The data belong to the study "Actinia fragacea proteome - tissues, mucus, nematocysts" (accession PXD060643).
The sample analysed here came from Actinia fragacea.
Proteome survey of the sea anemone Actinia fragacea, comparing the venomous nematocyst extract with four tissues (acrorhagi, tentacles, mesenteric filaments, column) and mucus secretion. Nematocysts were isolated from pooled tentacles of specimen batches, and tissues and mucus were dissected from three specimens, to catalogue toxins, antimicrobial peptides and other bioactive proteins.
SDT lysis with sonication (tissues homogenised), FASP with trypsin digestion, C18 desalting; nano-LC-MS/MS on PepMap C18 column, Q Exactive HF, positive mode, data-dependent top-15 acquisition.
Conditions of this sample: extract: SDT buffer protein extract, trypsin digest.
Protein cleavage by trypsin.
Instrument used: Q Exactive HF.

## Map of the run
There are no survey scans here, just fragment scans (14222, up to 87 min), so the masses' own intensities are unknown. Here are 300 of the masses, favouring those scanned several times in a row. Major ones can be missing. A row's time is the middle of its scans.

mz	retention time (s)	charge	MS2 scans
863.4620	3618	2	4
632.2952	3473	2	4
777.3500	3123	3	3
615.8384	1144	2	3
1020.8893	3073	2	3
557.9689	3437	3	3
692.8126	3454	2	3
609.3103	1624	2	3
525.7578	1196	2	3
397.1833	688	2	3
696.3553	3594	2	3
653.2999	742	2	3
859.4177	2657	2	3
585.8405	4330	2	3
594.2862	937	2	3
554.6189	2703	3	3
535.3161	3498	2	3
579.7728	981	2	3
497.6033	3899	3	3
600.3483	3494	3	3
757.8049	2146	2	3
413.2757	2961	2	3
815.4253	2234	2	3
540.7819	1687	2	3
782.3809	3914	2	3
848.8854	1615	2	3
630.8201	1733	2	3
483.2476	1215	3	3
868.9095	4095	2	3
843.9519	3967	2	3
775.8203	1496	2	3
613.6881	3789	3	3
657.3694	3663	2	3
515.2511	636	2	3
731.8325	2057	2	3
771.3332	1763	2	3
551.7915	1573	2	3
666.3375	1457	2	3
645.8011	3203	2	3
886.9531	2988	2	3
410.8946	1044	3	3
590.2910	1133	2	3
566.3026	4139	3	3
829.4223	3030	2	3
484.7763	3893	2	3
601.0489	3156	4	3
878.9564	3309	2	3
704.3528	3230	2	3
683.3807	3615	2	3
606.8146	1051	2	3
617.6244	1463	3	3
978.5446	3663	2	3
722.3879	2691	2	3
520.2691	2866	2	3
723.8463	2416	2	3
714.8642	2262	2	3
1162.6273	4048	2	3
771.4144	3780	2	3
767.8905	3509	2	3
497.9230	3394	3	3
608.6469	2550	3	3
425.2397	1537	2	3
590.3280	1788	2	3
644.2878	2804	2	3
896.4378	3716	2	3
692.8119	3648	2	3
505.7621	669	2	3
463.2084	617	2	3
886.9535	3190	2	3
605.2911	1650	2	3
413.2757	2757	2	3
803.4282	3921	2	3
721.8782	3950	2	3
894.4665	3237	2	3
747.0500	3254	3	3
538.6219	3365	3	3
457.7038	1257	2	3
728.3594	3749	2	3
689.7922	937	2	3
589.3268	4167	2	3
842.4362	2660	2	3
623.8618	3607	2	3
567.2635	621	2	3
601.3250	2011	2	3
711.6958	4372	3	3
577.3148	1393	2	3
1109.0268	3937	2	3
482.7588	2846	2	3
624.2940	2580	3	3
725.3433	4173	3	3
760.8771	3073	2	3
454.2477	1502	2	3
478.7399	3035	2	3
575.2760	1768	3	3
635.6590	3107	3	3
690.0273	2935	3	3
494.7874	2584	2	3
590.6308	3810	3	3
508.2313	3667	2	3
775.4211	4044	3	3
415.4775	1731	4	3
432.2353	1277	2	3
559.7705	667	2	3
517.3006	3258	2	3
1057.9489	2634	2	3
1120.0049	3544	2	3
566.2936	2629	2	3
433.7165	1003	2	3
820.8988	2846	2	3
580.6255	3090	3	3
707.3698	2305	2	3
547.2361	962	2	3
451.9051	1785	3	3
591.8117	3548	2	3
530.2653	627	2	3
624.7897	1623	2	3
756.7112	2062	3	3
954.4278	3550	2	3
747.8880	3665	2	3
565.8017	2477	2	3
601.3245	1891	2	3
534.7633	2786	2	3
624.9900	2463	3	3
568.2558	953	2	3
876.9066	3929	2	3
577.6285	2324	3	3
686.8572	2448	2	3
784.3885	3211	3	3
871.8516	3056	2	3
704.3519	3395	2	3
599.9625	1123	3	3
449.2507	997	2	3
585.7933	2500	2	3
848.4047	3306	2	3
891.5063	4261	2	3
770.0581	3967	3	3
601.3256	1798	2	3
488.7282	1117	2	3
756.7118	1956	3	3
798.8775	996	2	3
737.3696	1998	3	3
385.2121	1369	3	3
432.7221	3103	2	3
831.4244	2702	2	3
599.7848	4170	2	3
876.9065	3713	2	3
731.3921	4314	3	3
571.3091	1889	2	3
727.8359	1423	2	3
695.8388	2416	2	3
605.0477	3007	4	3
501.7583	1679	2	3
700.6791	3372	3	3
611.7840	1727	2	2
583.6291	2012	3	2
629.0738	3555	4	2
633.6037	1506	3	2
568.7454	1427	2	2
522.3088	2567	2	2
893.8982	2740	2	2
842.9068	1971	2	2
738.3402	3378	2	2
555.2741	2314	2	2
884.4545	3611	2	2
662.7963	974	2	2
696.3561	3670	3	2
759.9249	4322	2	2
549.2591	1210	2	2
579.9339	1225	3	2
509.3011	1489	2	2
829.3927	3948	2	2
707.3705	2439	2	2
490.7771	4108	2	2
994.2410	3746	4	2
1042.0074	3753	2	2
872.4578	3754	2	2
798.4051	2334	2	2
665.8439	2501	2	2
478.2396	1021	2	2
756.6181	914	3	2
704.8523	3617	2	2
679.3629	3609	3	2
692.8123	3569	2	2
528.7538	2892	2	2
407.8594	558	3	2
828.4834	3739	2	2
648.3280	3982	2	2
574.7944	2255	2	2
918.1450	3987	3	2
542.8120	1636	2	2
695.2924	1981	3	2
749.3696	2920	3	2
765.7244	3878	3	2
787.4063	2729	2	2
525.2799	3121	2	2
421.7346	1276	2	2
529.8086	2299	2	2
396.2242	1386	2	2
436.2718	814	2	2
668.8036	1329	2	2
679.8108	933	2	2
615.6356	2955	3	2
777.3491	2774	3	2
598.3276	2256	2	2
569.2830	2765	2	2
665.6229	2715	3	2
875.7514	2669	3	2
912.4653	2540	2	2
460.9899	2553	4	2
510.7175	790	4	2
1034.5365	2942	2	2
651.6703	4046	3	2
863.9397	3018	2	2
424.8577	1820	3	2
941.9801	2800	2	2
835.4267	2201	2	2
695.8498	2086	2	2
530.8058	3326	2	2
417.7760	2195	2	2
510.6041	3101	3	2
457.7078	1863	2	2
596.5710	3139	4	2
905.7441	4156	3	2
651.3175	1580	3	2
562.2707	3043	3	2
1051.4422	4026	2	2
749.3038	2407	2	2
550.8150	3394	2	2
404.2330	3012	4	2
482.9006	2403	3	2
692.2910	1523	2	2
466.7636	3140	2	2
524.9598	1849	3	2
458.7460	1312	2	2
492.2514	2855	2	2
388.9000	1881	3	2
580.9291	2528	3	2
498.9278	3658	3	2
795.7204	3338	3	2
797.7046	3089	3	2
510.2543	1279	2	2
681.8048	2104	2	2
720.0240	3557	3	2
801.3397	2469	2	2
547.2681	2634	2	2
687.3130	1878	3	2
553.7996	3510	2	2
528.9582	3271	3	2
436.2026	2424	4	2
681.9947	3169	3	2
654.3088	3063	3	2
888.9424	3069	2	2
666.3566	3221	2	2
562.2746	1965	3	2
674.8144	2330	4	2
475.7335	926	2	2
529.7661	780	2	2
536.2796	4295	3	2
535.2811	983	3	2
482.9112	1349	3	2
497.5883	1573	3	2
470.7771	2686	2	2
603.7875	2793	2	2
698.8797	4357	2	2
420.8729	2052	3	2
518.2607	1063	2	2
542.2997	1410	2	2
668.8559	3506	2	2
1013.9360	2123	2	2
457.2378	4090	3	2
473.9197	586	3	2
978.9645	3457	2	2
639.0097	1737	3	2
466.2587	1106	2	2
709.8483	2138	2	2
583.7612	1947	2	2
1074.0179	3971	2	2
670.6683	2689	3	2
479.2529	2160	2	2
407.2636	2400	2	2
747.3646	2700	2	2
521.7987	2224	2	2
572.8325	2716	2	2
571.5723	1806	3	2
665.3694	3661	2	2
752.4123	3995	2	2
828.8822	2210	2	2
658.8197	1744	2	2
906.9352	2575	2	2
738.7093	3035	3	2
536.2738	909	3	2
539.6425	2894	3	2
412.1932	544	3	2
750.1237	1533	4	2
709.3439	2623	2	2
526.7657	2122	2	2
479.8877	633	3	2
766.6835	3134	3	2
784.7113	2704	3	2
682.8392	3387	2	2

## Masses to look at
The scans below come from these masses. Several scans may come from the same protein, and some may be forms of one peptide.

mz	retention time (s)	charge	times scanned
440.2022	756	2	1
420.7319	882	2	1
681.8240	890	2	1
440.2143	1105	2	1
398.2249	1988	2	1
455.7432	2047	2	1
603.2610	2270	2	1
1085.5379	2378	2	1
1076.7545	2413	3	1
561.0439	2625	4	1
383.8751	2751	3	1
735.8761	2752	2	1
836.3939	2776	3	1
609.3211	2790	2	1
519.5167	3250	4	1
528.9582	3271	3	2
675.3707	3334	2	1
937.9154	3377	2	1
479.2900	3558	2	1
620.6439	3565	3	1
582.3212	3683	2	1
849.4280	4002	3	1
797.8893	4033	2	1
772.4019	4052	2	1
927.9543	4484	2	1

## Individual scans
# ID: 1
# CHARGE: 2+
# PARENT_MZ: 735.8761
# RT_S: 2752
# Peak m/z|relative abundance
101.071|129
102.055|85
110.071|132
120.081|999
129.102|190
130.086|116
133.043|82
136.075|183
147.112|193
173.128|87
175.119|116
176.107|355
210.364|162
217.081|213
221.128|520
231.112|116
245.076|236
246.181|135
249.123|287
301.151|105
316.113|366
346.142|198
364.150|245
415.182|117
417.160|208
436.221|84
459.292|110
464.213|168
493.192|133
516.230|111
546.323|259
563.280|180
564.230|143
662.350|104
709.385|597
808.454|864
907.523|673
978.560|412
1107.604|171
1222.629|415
Leading candidate: FTDEAVVYSNVVK
Confidence in the match: almost certain
Runners-up: nothing close
Fragment matches: y1 (147.112); y2 (246.181); y4 (459.292); y5 (546.323); y6 (709.385); y7 (808.454); y8 (907.523); y9 (978.560); y10 (1107.604); y11 (1222.629); b2 (249.123); b3 (364.150); b4 (493.192); b5 (564.230); y1-H2O (129.102); y1-NH3 (130.086); b2-H2O (231.112); b3-H2O (346.142); a2 (221.128); int(TD) (217.081); int(DE) (245.076); int(SNV) (301.151); int(DEA) (316.113); int(DEAV) (415.182); int(TDEA) (417.160); int(VYSN) (464.213); E immonium (102.055); F immonium (120.081); Y immonium (136.075)

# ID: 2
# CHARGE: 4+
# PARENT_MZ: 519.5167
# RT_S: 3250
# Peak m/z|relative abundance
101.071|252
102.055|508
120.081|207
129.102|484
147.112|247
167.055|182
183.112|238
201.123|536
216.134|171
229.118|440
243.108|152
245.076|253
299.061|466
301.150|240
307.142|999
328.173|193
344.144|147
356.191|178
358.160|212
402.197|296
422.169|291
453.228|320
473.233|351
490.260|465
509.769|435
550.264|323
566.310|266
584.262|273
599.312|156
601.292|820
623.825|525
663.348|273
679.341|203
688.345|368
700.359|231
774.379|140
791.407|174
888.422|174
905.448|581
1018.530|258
Leading candidate: SKADAQVEDLLNQLKDC[Carbamidomethyl]K
Confidence in the match: almost certain
Runners-up: nothing close
Fragment matches: y1 (147.112); y2 (307.142); y3 (422.169); y4 (550.264); y5 (663.348); y6 (791.407); y7 (905.448); y7++ (453.228); y8 (1018.530); y8++ (509.769); y9++ (566.310); y10++ (623.825); y11++ (688.345); b2 (216.134); b4 (402.197); b5 (473.233); b6 (601.292); b6++ (301.150); b7 (700.359); y1-H2O (129.102); y6-NH3 (774.379); y7-NH3 (888.422); y11-H2O++ (679.341); b6-NH3 (584.262); int(VE-CO) (201.123); int(VE) (229.118); int(NQ) (243.108); int(ED) (245.076); int(VED) (344.144); int(LNQ) (356.191); int(EDL) (358.160); Q immonium (101.071); E immonium (102.055)

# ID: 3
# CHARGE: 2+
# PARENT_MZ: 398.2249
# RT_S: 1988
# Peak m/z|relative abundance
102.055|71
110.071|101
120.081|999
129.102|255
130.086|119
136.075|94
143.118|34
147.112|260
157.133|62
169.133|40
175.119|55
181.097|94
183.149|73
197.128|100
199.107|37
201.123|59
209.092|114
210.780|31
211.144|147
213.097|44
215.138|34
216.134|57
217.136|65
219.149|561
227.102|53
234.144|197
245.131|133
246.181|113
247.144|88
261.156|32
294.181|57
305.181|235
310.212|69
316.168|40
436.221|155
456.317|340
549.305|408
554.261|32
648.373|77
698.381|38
Leading candidate: FVLMASK
Confidence in the match: almost certain
Runners-up: nothing close
Fragment matches: y1 (147.112); y2 (234.144); y3 (305.181); y4 (436.221); y5 (549.305); y6 (648.373); b2 (247.144); y1-H2O (129.102); y1-NH3 (130.086); y2-H2O (216.134); a2 (219.149); int(LM-CO) (217.136); int(LM) (245.131); int(LMA) (316.168); F immonium (120.081)

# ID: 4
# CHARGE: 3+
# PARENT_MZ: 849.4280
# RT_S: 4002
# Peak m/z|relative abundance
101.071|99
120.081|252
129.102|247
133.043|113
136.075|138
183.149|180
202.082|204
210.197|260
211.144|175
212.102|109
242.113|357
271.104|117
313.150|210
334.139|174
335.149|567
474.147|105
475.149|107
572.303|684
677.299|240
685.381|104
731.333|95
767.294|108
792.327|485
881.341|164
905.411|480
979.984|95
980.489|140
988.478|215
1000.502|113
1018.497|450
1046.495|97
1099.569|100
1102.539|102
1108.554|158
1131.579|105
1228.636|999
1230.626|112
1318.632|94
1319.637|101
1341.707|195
Leading candidate: ASTAGSLMNDEKLPILIDNLDC[Carbamidomethyl]R
Confidence in the match: highly likely
Runners-up: nothing close
Fragment matches: y2 (335.149); y5 (677.299); y6 (792.327); y7 (905.411); y8 (1018.497); y9 (1131.579); y10 (1228.636); y11 (1341.707); y16++ (979.984); y19++ (1108.554); b13 (1318.632); b3-H2O (242.113); b4-H2O (313.150); int(LP-CO) (183.149); int(LP) (211.144); C(cam) immonium (133.043); y16++ isotope (980.489); b13 isotope (1319.637)

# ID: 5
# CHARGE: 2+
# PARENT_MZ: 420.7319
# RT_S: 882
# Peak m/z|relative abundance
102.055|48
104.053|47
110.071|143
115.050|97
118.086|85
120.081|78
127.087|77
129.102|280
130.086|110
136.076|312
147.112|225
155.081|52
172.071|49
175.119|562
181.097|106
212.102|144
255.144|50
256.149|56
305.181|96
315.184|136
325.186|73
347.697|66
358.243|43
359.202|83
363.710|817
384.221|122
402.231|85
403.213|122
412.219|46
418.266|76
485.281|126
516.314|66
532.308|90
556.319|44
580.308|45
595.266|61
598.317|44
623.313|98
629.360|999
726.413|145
Leading candidate: GGPPNLSAK
Confidence in the match: almost certain
Runners-up: nothing close
Fragment matches: y1 (147.112); y3 (305.181); y4 (418.266); y5 (532.308); y6 (629.360); y6++ (315.184); y7 (726.413); y7++ (363.710); b2 (115.050); b3 (212.102); b7 (623.313); y1-H2O (129.102); y1-NH3 (130.086); prec-NH3++ (412.219); int(GP-CO) (127.087); int(GP) (155.081); int(PNL) (325.186); int(PPNLSA) (580.308)

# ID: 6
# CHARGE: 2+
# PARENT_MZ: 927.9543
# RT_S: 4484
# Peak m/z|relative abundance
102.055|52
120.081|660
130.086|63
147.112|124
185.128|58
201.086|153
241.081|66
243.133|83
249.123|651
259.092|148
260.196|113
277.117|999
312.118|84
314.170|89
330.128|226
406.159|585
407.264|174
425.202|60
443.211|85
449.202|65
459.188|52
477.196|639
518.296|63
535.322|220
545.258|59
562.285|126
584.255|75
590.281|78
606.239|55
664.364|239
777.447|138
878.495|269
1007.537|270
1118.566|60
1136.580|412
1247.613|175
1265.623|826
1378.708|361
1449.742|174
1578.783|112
Leading candidate: FEEAIEEETLEQFLK
Confidence in the match: almost certain
Runners-up: nothing close
Fragment matches: y1 (147.112); y2 (260.196); y3 (407.264); y4 (535.322); y5 (664.364); y6 (777.447); y7 (878.495); y8 (1007.537); y9 (1136.580); y10 (1265.623); y11 (1378.708); y12 (1449.742); y13 (1578.783); b2 (277.117); b3 (406.159); b4 (477.196); b5 (590.281); y1-NH3 (130.086); y4-NH3 (518.296); y9-H2O (1118.566); y10-H2O (1247.613); b4-H2O (459.188); a2 (249.123); a4 (449.202); a5 (562.285); int(AI) (185.128); int(EA) (201.086); int(EE-H2O) (241.081); int(IE) (243.133); int(EE) (259.092); int(EEA-H2O) (312.118); int(EAI) (314.170); int(EEA) (330.128); int(EEAI) (443.211); E immonium (102.055); F immonium (120.081)

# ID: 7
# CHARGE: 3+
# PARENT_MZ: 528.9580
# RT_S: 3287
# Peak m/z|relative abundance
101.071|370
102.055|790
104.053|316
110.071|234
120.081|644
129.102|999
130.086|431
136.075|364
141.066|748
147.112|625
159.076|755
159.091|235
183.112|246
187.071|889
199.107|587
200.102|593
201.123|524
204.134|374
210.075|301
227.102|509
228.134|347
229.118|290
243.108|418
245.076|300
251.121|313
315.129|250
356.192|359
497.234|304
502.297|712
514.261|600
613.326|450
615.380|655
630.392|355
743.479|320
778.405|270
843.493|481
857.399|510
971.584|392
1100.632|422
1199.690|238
Leading candidate: KADAQVEDLLNQLK
Confidence in the match: almost certain
Runners-up: nothing close
Fragment matches: y1 (147.112); y4 (502.297); y5 (615.380); y7 (843.493); b5 (514.261); b6 (613.326); b8 (857.399); y1-H2O (129.102); y1-NH3 (130.086); b2-NH3 (183.112); b5-NH3 (497.234); int(DAQ) (315.129); int(LNQ) (356.192); Q immonium (101.071); E immonium (102.055)

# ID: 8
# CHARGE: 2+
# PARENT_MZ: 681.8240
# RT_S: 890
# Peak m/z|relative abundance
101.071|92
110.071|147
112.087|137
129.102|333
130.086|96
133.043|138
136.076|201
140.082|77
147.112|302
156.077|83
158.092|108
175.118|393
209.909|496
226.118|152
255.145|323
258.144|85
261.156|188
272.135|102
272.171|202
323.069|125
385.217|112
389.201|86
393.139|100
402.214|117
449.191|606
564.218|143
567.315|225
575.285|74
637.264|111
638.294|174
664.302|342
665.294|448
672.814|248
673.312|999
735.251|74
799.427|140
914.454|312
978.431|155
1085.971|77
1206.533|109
Leading candidate: RVETALEDC[Carbamidomethyl]NR
Confidence in the match: almost certain
Runners-up: nothing close
Fragment matches: y1 (175.118); y3 (449.191); y4 (564.218); y8 (978.431); y10 (1206.533); b3 (385.217); b7 (799.427); b8 (914.454); y1-NH3 (158.092); y2-NH3 (272.135); prec-H2O++ (672.814); prec-NH3++ (673.312); R-NH3 immonium (112.087); C(cam) immonium (133.043)

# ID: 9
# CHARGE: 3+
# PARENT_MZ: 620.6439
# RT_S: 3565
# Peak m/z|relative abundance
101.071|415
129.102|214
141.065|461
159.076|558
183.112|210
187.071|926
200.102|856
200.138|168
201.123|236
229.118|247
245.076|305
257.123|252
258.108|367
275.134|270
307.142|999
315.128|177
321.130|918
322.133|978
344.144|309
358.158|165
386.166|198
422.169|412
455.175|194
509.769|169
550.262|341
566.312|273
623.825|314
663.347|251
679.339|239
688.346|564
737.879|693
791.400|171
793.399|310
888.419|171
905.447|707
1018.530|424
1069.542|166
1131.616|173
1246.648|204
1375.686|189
Compared with scan 2, this peptide measures about 215.13 Da lighter. Shared peaks include scan 2's y5, y6, y7, y8, y8++, y9++, y10++ and y11++. Shifted by that mass: that scan's b4 to 187.071 (b2 here), b5 to 258.108 (b3 here), b6 to 386.166 (b4 here).
Leading candidate: ADAQVEDLLNQLKDC[Carbamidomethyl]K
Confidence in the match: almost certain
Runners-up: nothing close
Fragment matches: y2 (307.142); y3 (422.169); y4 (550.262); y5 (663.347); y6 (791.400); y7 (905.447); y8 (1018.530); y8++ (509.769); y9 (1131.616); y9++ (566.312); y10 (1246.648); y10++ (623.825); y11 (1375.686); y11++ (688.346); y12++ (737.879); b2 (187.071); b3 (258.108); b4 (386.166); y1-H2O (129.102); y7-NH3 (888.419); y11-H2O++ (679.339); y13-NH3++ (793.399); a2 (159.076); int(AQ) (200.102); int(VE-CO) (201.123); int(VE) (229.118); int(ED) (245.076); int(DAQ) (315.128); int(VED) (344.144); int(EDL) (358.158); Q immonium (101.071)

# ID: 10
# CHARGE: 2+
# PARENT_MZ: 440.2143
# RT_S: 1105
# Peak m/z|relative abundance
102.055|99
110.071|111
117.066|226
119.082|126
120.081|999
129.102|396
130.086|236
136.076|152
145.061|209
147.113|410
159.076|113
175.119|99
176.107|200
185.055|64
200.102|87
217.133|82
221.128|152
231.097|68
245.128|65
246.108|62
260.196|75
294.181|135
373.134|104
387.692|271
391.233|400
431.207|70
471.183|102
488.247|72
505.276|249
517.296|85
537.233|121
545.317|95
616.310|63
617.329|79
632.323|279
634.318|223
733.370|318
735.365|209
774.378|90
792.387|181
Leading candidate: SGTENPFK
Confidence in the match: almost certain
Runners-up: nothing close
Fragment matches: y1 (147.113); y2 (294.181); y3 (391.233); y4 (505.276); y5 (634.318); y6 (735.365); y7 (792.387); b2 (145.061); b3 (246.108); y1-H2O (129.102); y1-NH3 (130.086); y4-NH3 (488.247); y5-H2O (616.310); y7-H2O (774.378); y7-H2O++ (387.692); b5-H2O (471.183); a2 (117.066); prec-H2O++ (431.207); int(GT) (159.076); int(PF-CO) (217.133); int(TE) (231.097); int(PF) (245.128); E immonium (102.055); F immonium (120.081)

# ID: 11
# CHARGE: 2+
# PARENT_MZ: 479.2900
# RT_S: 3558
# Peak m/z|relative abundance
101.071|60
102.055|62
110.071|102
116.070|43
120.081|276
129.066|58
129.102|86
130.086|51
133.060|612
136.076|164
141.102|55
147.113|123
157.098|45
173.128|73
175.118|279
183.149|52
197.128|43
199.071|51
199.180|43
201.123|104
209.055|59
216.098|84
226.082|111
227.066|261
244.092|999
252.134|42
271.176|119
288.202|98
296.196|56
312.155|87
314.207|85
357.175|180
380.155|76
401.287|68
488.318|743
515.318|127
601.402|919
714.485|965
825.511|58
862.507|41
Leading candidate: DQLLSILR
Confidence in the match: almost certain
Runners-up: nothing close
Fragment matches: y1 (175.118); y2 (288.202); y3 (401.287); y4 (488.318); y5 (601.402); y6 (714.485); b2 (244.092); b3 (357.175); y2-NH3 (271.176); y7-NH3 (825.511); b2-H2O (226.082); b2-NH3 (227.066); a2 (216.098); int(LS-CO) (173.128); int(LS) (201.123); int(LLS-H2O) (296.196); int(LLS) (314.207); Q immonium (101.071)

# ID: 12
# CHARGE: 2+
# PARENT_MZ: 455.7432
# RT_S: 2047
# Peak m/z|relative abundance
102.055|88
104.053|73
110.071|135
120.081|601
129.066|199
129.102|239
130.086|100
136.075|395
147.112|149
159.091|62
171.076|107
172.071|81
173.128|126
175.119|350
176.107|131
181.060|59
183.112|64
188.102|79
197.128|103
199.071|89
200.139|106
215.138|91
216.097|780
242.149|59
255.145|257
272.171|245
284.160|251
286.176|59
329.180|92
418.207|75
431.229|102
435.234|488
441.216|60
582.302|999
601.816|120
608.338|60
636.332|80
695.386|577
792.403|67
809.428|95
Leading candidate: TNIFYPR
Confidence in the match: almost certain
Runners-up: nothing close
Fragment matches: y1 (175.119); y2 (272.171); y3 (435.234); y4 (582.302); y5 (695.386); y6 (809.428); b2 (216.097); b3 (329.180); y2-NH3 (255.145); y3-NH3 (418.207); y6-NH3 (792.403); b2-NH3 (199.071); a2 (188.102); F immonium (120.081); Y immonium (136.075)

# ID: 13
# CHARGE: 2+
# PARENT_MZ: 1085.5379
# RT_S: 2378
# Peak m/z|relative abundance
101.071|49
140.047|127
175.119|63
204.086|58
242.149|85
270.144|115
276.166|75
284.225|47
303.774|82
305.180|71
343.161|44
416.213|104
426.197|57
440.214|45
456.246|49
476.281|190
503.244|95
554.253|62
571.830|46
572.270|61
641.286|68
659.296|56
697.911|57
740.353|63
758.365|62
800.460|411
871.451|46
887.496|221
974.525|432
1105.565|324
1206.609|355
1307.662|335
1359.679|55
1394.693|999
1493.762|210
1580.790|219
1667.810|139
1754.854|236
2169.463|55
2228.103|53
Leading candidate: SSIQSSSVSTTMSSPQVTVTR
Confidence in the match: almost certain
Runners-up: nothing close
Fragment matches: y1 (175.119); y2 (276.166); y4 (476.281); y7 (800.460); y8 (887.496); y9 (974.525); y10 (1105.565); y11 (1206.609); y12 (1307.662); y13 (1394.693); y14 (1493.762); y15 (1580.790); y16 (1667.810); y17 (1754.854); b4 (416.213); b5 (503.244); b3-H2O (270.144); b6-H2O (572.270); b7-H2O (659.296); b8-H2O (758.365); int(IQ) (242.149); Q immonium (101.071)

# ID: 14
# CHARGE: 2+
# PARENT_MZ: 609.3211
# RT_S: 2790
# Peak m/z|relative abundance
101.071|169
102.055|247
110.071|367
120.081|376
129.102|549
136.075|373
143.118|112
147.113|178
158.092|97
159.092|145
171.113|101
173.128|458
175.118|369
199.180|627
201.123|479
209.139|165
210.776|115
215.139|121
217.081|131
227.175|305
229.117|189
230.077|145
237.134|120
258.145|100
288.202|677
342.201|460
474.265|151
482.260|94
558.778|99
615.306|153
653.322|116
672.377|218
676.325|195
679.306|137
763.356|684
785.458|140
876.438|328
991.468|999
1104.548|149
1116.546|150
Leading candidate: ILDISSDADLR
Confidence in the match: almost certain
Runners-up: nothing close
Fragment matches: y1 (175.118); y2 (288.202); y4 (474.265); y6 (676.325); y7 (763.356); y8 (876.438); y9 (991.468); y10 (1104.548); b2 (227.175); b3 (342.201); y1-NH3 (158.092); a2 (199.180); int(IS-CO) (173.128); int(IS) (201.123); int(LD) (229.117)

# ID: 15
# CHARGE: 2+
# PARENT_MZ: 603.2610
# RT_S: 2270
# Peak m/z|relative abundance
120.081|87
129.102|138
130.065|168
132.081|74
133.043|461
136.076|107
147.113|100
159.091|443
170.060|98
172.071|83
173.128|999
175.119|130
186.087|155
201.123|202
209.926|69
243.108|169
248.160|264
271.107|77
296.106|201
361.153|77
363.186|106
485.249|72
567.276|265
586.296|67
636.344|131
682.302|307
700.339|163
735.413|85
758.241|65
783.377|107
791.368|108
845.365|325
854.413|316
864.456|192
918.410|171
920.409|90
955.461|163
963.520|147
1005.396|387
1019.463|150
Leading candidate: SIC[Carbamidomethyl]YDGFDTK
Confidence in the match: almost certain
Runners-up: nothing close
Fragment matches: y1 (147.113); y2 (248.160); y3 (363.186); y5 (567.276); y6 (682.302); y7 (845.365); y8 (1005.396); b2 (201.123); b3 (361.153); y1-H2O (129.102); a2 (173.128); F immonium (120.081); C(cam) immonium (133.043); Y immonium (136.076)

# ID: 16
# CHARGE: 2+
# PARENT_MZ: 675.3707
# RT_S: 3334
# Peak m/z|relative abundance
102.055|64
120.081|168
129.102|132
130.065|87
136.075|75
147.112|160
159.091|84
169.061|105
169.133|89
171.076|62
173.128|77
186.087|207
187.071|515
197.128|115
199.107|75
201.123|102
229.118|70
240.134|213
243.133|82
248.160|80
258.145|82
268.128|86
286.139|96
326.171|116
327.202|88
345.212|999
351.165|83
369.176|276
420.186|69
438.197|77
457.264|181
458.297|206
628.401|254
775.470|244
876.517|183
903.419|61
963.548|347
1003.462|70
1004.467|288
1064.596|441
Leading candidate: EGVTSTFGLLPTK
Confidence in the match: almost certain
Runners-up: nothing close
Fragment matches: y1 (147.112); y2 (248.160); y3 (345.212); y4 (458.297); y6 (628.401); y7 (775.470); y8 (876.517); y9 (963.548); y10 (1064.596); b2 (187.071); b3 (286.139); y1-H2O (129.102); y3-H2O (327.202); b2-H2O (169.061); b3-H2O (268.128); b4-H2O (369.176); a1 (102.055); a3 (258.145); int(VT-CO) (173.128); int(PT) (199.107); int(VT) (201.123); F immonium (120.081)

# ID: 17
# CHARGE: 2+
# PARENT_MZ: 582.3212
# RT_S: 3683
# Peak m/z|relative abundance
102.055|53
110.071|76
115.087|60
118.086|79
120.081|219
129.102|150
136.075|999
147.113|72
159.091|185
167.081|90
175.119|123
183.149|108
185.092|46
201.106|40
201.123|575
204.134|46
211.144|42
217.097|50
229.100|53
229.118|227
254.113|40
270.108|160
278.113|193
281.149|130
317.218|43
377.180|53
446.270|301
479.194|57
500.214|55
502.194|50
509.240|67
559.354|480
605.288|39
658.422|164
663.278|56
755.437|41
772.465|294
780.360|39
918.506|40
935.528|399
Leading candidate: DIYNVIGTIR
Confidence in the match: highly likely
Runners-up: nothing close
Fragment matches: y1 (175.119); y4 (446.270); y5 (559.354); y6 (658.422); y7 (772.465); y8 (935.528); b2 (229.118); b5 (605.288); y7-NH3 (755.437); y8-NH3 (918.506); a2 (201.123); int(YN) (278.113); int(YNV) (377.180); Y immonium (136.075)

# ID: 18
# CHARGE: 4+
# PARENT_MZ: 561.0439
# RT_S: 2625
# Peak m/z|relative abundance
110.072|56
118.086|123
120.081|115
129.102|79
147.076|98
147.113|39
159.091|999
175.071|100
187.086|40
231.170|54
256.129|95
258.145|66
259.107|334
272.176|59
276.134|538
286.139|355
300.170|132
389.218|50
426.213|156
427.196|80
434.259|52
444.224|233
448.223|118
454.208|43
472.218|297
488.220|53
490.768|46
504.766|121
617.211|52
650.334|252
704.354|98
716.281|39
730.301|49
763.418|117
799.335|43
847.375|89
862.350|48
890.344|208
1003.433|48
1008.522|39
Leading candidate: KADAPHFQIIGNDAITDSTVK
Confidence in the match: highly likely
Runners-up: nothing close
Fragment matches: y1 (147.113); y4 (434.259); y6 (650.334); y7 (763.418); b8++ (448.223); b9 (1008.522); b9++ (504.766); b13++ (704.354); y1-H2O (129.102); H immonium (110.072); F immonium (120.081)

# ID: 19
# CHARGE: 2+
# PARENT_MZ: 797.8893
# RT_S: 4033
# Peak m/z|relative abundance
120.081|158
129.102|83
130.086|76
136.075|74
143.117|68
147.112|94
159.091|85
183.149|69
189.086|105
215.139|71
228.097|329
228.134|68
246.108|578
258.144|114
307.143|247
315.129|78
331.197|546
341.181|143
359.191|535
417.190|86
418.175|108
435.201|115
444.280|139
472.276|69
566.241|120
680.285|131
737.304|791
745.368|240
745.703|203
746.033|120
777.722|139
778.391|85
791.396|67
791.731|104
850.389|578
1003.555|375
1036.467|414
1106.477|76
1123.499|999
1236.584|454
Leading candidate: TSGLISWLGNMQC[Carbamidomethyl]K
Confidence in the match: almost certain
Runners-up: nothing close
Fragment matches: y1 (147.112); y2 (307.143); y3 (435.201); y4 (566.241); y5 (680.285); y6 (737.304); y7 (850.389); y8 (1036.467); y9 (1123.499); y10 (1236.584); b2 (189.086); b3 (246.108); b4 (359.191); b5 (472.276); y1-H2O (129.102); y1-NH3 (130.086); y3-H2O (417.190); y3-NH3 (418.175); y9-NH3 (1106.477); b3-H2O (228.097); b4-H2O (341.181); a4 (331.197); a5 (444.280); int(SGL) (258.144); W immonium (159.091)

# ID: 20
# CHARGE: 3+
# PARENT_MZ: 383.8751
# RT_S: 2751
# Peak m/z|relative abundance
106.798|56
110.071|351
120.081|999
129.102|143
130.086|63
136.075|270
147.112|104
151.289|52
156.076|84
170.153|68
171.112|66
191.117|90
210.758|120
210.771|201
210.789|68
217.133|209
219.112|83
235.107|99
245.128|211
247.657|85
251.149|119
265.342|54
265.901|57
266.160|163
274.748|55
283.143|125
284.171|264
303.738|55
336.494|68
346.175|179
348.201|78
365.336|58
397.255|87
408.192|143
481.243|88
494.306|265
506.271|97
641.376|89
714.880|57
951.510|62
Leading candidate: TPFYFPLHK
Confidence in the match: almost certain
Runners-up: nothing close
Fragment matches: y1 (147.112); y2 (284.171); y3 (397.255); y4 (494.306); y4++ (247.657); y5 (641.376); y7 (951.510); b3 (346.175); y1-H2O (129.102); y1-NH3 (130.086); y2-H2O (266.160); a2 (171.112); int(PF-CO) (217.133); int(PF) (245.128); int(LH) (251.149); int(PLH) (348.201); int(PFY) (408.192); H immonium (110.071); F immonium (120.081); Y immonium (136.075)

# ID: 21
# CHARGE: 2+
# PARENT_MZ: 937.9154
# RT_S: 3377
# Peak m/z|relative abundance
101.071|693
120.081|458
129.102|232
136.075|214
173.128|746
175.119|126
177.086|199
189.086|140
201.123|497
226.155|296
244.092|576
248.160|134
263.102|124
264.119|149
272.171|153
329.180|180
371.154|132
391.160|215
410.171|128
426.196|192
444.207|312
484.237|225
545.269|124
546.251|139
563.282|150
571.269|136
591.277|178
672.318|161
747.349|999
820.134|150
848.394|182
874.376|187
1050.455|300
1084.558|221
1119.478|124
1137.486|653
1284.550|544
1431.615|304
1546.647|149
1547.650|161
Leading candidate: SLQDFFSSDTPKEESTG
Confidence in the match: almost certain
Runners-up: nothing close
Fragment matches: y2 (177.086); y3 (264.119); y7 (747.349); y8 (848.394); y10 (1050.455); y11 (1137.486); y12 (1284.550); y13 (1431.615); y14 (1546.647); b2 (201.123); b3 (329.180); b4 (444.207); b5 (591.277); y11-H2O (1119.478); b4-H2O (426.196); a2 (173.128); a5 (563.282); int(ST) (189.086); int(PK) (226.155); int(QD) (244.092); int(DF) (263.102); int(QDF) (391.160); int(DFF) (410.171); int(PKEE) (484.237); int(PKEES) (571.269); int(PKEEST) (672.318); Q immonium (101.071); F immonium (120.081); y14 isotope (1547.650)

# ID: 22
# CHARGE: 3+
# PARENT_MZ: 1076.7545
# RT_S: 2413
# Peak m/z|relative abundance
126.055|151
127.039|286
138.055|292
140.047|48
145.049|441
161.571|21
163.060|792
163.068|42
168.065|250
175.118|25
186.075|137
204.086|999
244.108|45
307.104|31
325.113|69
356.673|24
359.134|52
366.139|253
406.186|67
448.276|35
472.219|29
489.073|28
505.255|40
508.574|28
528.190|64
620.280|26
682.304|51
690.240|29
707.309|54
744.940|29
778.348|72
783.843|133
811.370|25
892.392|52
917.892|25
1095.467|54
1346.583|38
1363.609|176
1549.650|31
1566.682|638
Leading candidate: GWDIN[Glycan:HexNAc2Hex9]ASDVAC[Carbamidomethyl]R
Confidence in the match: highly likely
Runners-up: nothing close
Fragment matches: y1 (175.118); y3 (406.186); y4 (505.255); y5 (620.280); y6 (707.309); y7 (778.348); y8 (892.392); b2 (244.108); b3 (359.134); b4 (472.219); oxonium HexNAc fragment (138.055); oxonium HexNAc-2H2O (168.065); oxonium HexNAc-H2O (186.075); oxonium HexNAc (204.086); oxonium HexHexNAc (366.139); oxonium Hex2HexNAc (528.190); Y0++ (682.304); Y1++ (783.843); Y0 (1363.609); Y1 (1566.682)

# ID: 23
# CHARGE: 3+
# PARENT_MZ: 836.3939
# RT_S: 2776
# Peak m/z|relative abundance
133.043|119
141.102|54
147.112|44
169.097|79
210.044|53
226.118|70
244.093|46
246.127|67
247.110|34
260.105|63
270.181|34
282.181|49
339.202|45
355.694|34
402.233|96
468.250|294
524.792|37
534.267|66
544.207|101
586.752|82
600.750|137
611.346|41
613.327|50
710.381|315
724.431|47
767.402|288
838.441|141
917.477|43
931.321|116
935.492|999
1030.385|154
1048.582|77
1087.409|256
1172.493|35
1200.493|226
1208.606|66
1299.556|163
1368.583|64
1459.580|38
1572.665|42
Leading candidate: STC[Carbamidomethyl]DHSNDIGLVC[Carbamidomethyl]LPAGPPNPSAK
Confidence in the match: almost certain
Runners-up: nothing close
Fragment matches: y1 (147.112); y4 (402.233); y6 (613.327); y7 (710.381); y7++ (355.694); y8 (767.402); y9 (838.441); y10 (935.492); y10++ (468.250); y11 (1048.582); y11++ (524.792); y12 (1208.606); b9 (1030.385); b10 (1087.409); b10++ (544.207); b11 (1200.493); b11++ (600.750); b12 (1299.556); b13 (1459.580); b14 (1572.665); y10-H2O (917.477); a11 (1172.493); int(PA-CO) (141.102); int(PA) (169.097); int(PAG) (226.118); int(VC[Carbamidomethyl]) (260.105); int(GLV) (270.181); int(LPA) (282.181); int(LPAG) (339.202); int(PAGPPN) (534.267); C(cam) immonium (133.043)

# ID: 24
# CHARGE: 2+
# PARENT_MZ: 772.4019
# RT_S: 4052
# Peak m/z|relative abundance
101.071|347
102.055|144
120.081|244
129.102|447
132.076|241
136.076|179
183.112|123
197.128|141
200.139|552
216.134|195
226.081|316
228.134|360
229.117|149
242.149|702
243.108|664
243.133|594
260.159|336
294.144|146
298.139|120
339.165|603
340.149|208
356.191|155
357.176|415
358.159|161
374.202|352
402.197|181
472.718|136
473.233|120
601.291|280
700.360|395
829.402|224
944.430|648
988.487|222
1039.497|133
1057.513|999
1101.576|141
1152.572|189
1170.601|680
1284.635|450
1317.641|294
Compared with scan 2, this peptide measures about 531.25 Da lighter. Shared peaks include that scan's b2, b4, b5, b6 and b7. Moved by the same mass: that scan's y6 to 260.159 (y2 here), y7 to 374.202 (y3 here).
Leading candidate: SKADAQVEDLLNQL
Confidence in the match: almost certain
Runners-up: nothing close
Fragment matches: y2 (260.159); y3 (374.202); b2 (216.134); b4 (402.197); b5 (473.233); b6 (601.291); b7 (700.360); b8 (829.402); b9 (944.430); b9++ (472.718); b10 (1057.513); b11 (1170.601); b12 (1284.635); y2-H2O (242.149); y2-NH3 (243.133); y3-H2O (356.191); y3-NH3 (357.176); b10-H2O (1039.497); int(KA) (200.139); int(QV) (228.134); int(VE) (229.117); int(NQ) (243.108); int(EDL-H2O) (340.149); int(EDL) (358.159); Q immonium (101.071); E immonium (102.055)

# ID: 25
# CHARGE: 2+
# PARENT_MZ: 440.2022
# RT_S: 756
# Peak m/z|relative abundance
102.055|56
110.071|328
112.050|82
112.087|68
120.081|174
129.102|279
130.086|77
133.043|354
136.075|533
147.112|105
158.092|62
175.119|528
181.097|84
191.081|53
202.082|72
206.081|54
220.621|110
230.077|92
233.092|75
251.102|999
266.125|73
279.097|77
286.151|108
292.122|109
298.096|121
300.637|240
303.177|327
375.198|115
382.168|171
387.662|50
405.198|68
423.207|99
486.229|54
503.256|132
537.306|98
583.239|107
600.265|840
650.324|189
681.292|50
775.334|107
Leading candidate: NDFQAER
Confidence in the match: almost certain
Runners-up: nothing close
Fragment matches: y1 (175.119); y3 (375.198); y4 (503.256); y5 (650.324); b2 (230.077); y1-NH3 (158.092); y2-H2O (286.151); y4-NH3 (486.229); a2 (202.082); E immonium (102.055); R-NH3 immonium (112.087); F immonium (120.081)

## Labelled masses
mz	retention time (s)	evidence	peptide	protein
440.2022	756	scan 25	NDFQAER	Optineurin-like isoform X1 (A0A6P8IH05)
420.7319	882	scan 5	GGPPNLSAK	Deleted in malignant brain tumors 1 protein-like (A0A6P8IHA4)
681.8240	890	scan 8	RVETALEDC[Carbamidomethyl]NR	Major antigen-like (A0A6P8ILG1)
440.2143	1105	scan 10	SGTENPFK	Reticulon-like protein (A0A6P8HLT4)
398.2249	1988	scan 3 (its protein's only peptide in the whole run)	FVLMASK	Sodium/calcium exchanger NCL1-like isoform X1 (A0A6P8I4W2) (rests on one peptide)
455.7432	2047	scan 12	TNIFYPR	Polyamine oxidase 1-like (A0A6P8J550)
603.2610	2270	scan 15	SIC[Carbamidomethyl]YDGFDTK	a variant or close relative of Deleted in malignant brain tumors 1 protein-like (A0A6P8IHA4)
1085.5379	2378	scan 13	SSIQSSSVSTTMSSPQVTVTR	Major antigen-like (A0A6P8ILG1)
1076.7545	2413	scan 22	GWDIN[Glycan:HexNAc2Hex9]ASDVAC[Carbamidomethyl]R	Deleted in malignant brain tumors 1 protein-like (A0A6P8IHA4)
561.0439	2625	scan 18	KADAPHFQIIGNDAITDSTVK	a variant or close relative of Deleted in malignant brain tumors 1 protein-like (A0A6P8IHA4)
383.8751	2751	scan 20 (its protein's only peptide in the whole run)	TPFYFPLHK	Uncharacterized protein LOC116303204 (A0A6P8INV8) (rests on one peptide)
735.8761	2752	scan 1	FTDEAVVYSNVVK	Uncharacterized protein LOC116298320 (A0A6P8I545)
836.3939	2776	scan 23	STC[Carbamidomethyl]DHSNDIGLVC[Carbamidomethyl]LPAGPPNPSAK	a variant or close relative of Deleted in malignant brain tumors 1 protein-like (A0A6P8IHA4)
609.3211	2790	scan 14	ILDISSDADLR	SH3 domain-binding glutamic acid-rich-like protein (A0A6P8INB4)
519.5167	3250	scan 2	SKADAQVEDLLNQLKDC[Carbamidomethyl]K	Major antigen-like (A0A6P8ILG1)
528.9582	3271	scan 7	KADAQVEDLLNQLK	Major antigen-like (A0A6P8ILG1)
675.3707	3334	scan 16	EGVTSTFGLLPTK	Uncharacterized protein LOC116298320 (A0A6P8I545)
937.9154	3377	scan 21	SLQDFFSSDTPKEESTG	Major antigen-like (A0A6P8ILG1)
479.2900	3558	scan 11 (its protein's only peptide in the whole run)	DQLLSILR	Protein mono-ADP-ribosyltransferase PARP12-like (A0A6P8I9U6) (rests on one peptide)
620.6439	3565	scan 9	ADAQVEDLLNQLKDC[Carbamidomethyl]K	Major antigen-like (A0A6P8ILG1)
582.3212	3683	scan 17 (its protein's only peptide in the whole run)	DIYNVIGTIR	glutamate carboxypeptidase II (A0A6P8HAW0) (rests on one peptide)
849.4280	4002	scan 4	ASTAGSLMNDEKLPILIDNLDC[Carbamidomethyl]R	Deleted in malignant brain tumors 1 protein-like (A0A6P8IHA4)
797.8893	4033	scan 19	TSGLISWLGNMQC[Carbamidomethyl]K	a variant or close relative of Deleted in malignant brain tumors 1 protein-like (A0A6P8IHA4)
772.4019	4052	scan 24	SKADAQVEDLLNQL	Major antigen-like (A0A6P8ILG1)
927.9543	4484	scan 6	FEEAIEEETLEQFLK	SH3 domain-binding glutamic acid-rich-like protein (A0A6P8INB4)

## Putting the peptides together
- Scans 1 and 16: 2 peptides of Uncharacterized protein LOC116298320 (LOC116298320, A0A6P8I545, Actinia tenebrosa). These scans cover residues 988-1000 and 1025-1037 of its 1265 residues.
- Scans 2, 7, 8, 9, 13, 21 and 24: 7 peptides of Major antigen-like (LOC116302485, A0A6P8ILG1, Actinia tenebrosa). These scans cover residues 2669-2679, 2693-2710, 2730-2750 and 2791-2807 of its 2835 residues.
- Scans 4, 5, 15, 18, 19, 22 and 23: 7 peptides of Deleted in malignant brain tumors 1 protein-like (LOC116301324, A0A6P8IHA4, Actinia tenebrosa) or of its close relatives.
- Scans 6 and 14: 2 peptides of SH3 domain-binding glutamic acid-rich-like protein (LOC116303176, A0A6P8INB4, Actinia tenebrosa). These scans cover residues 38-48 and 78-92 of its 94 residues.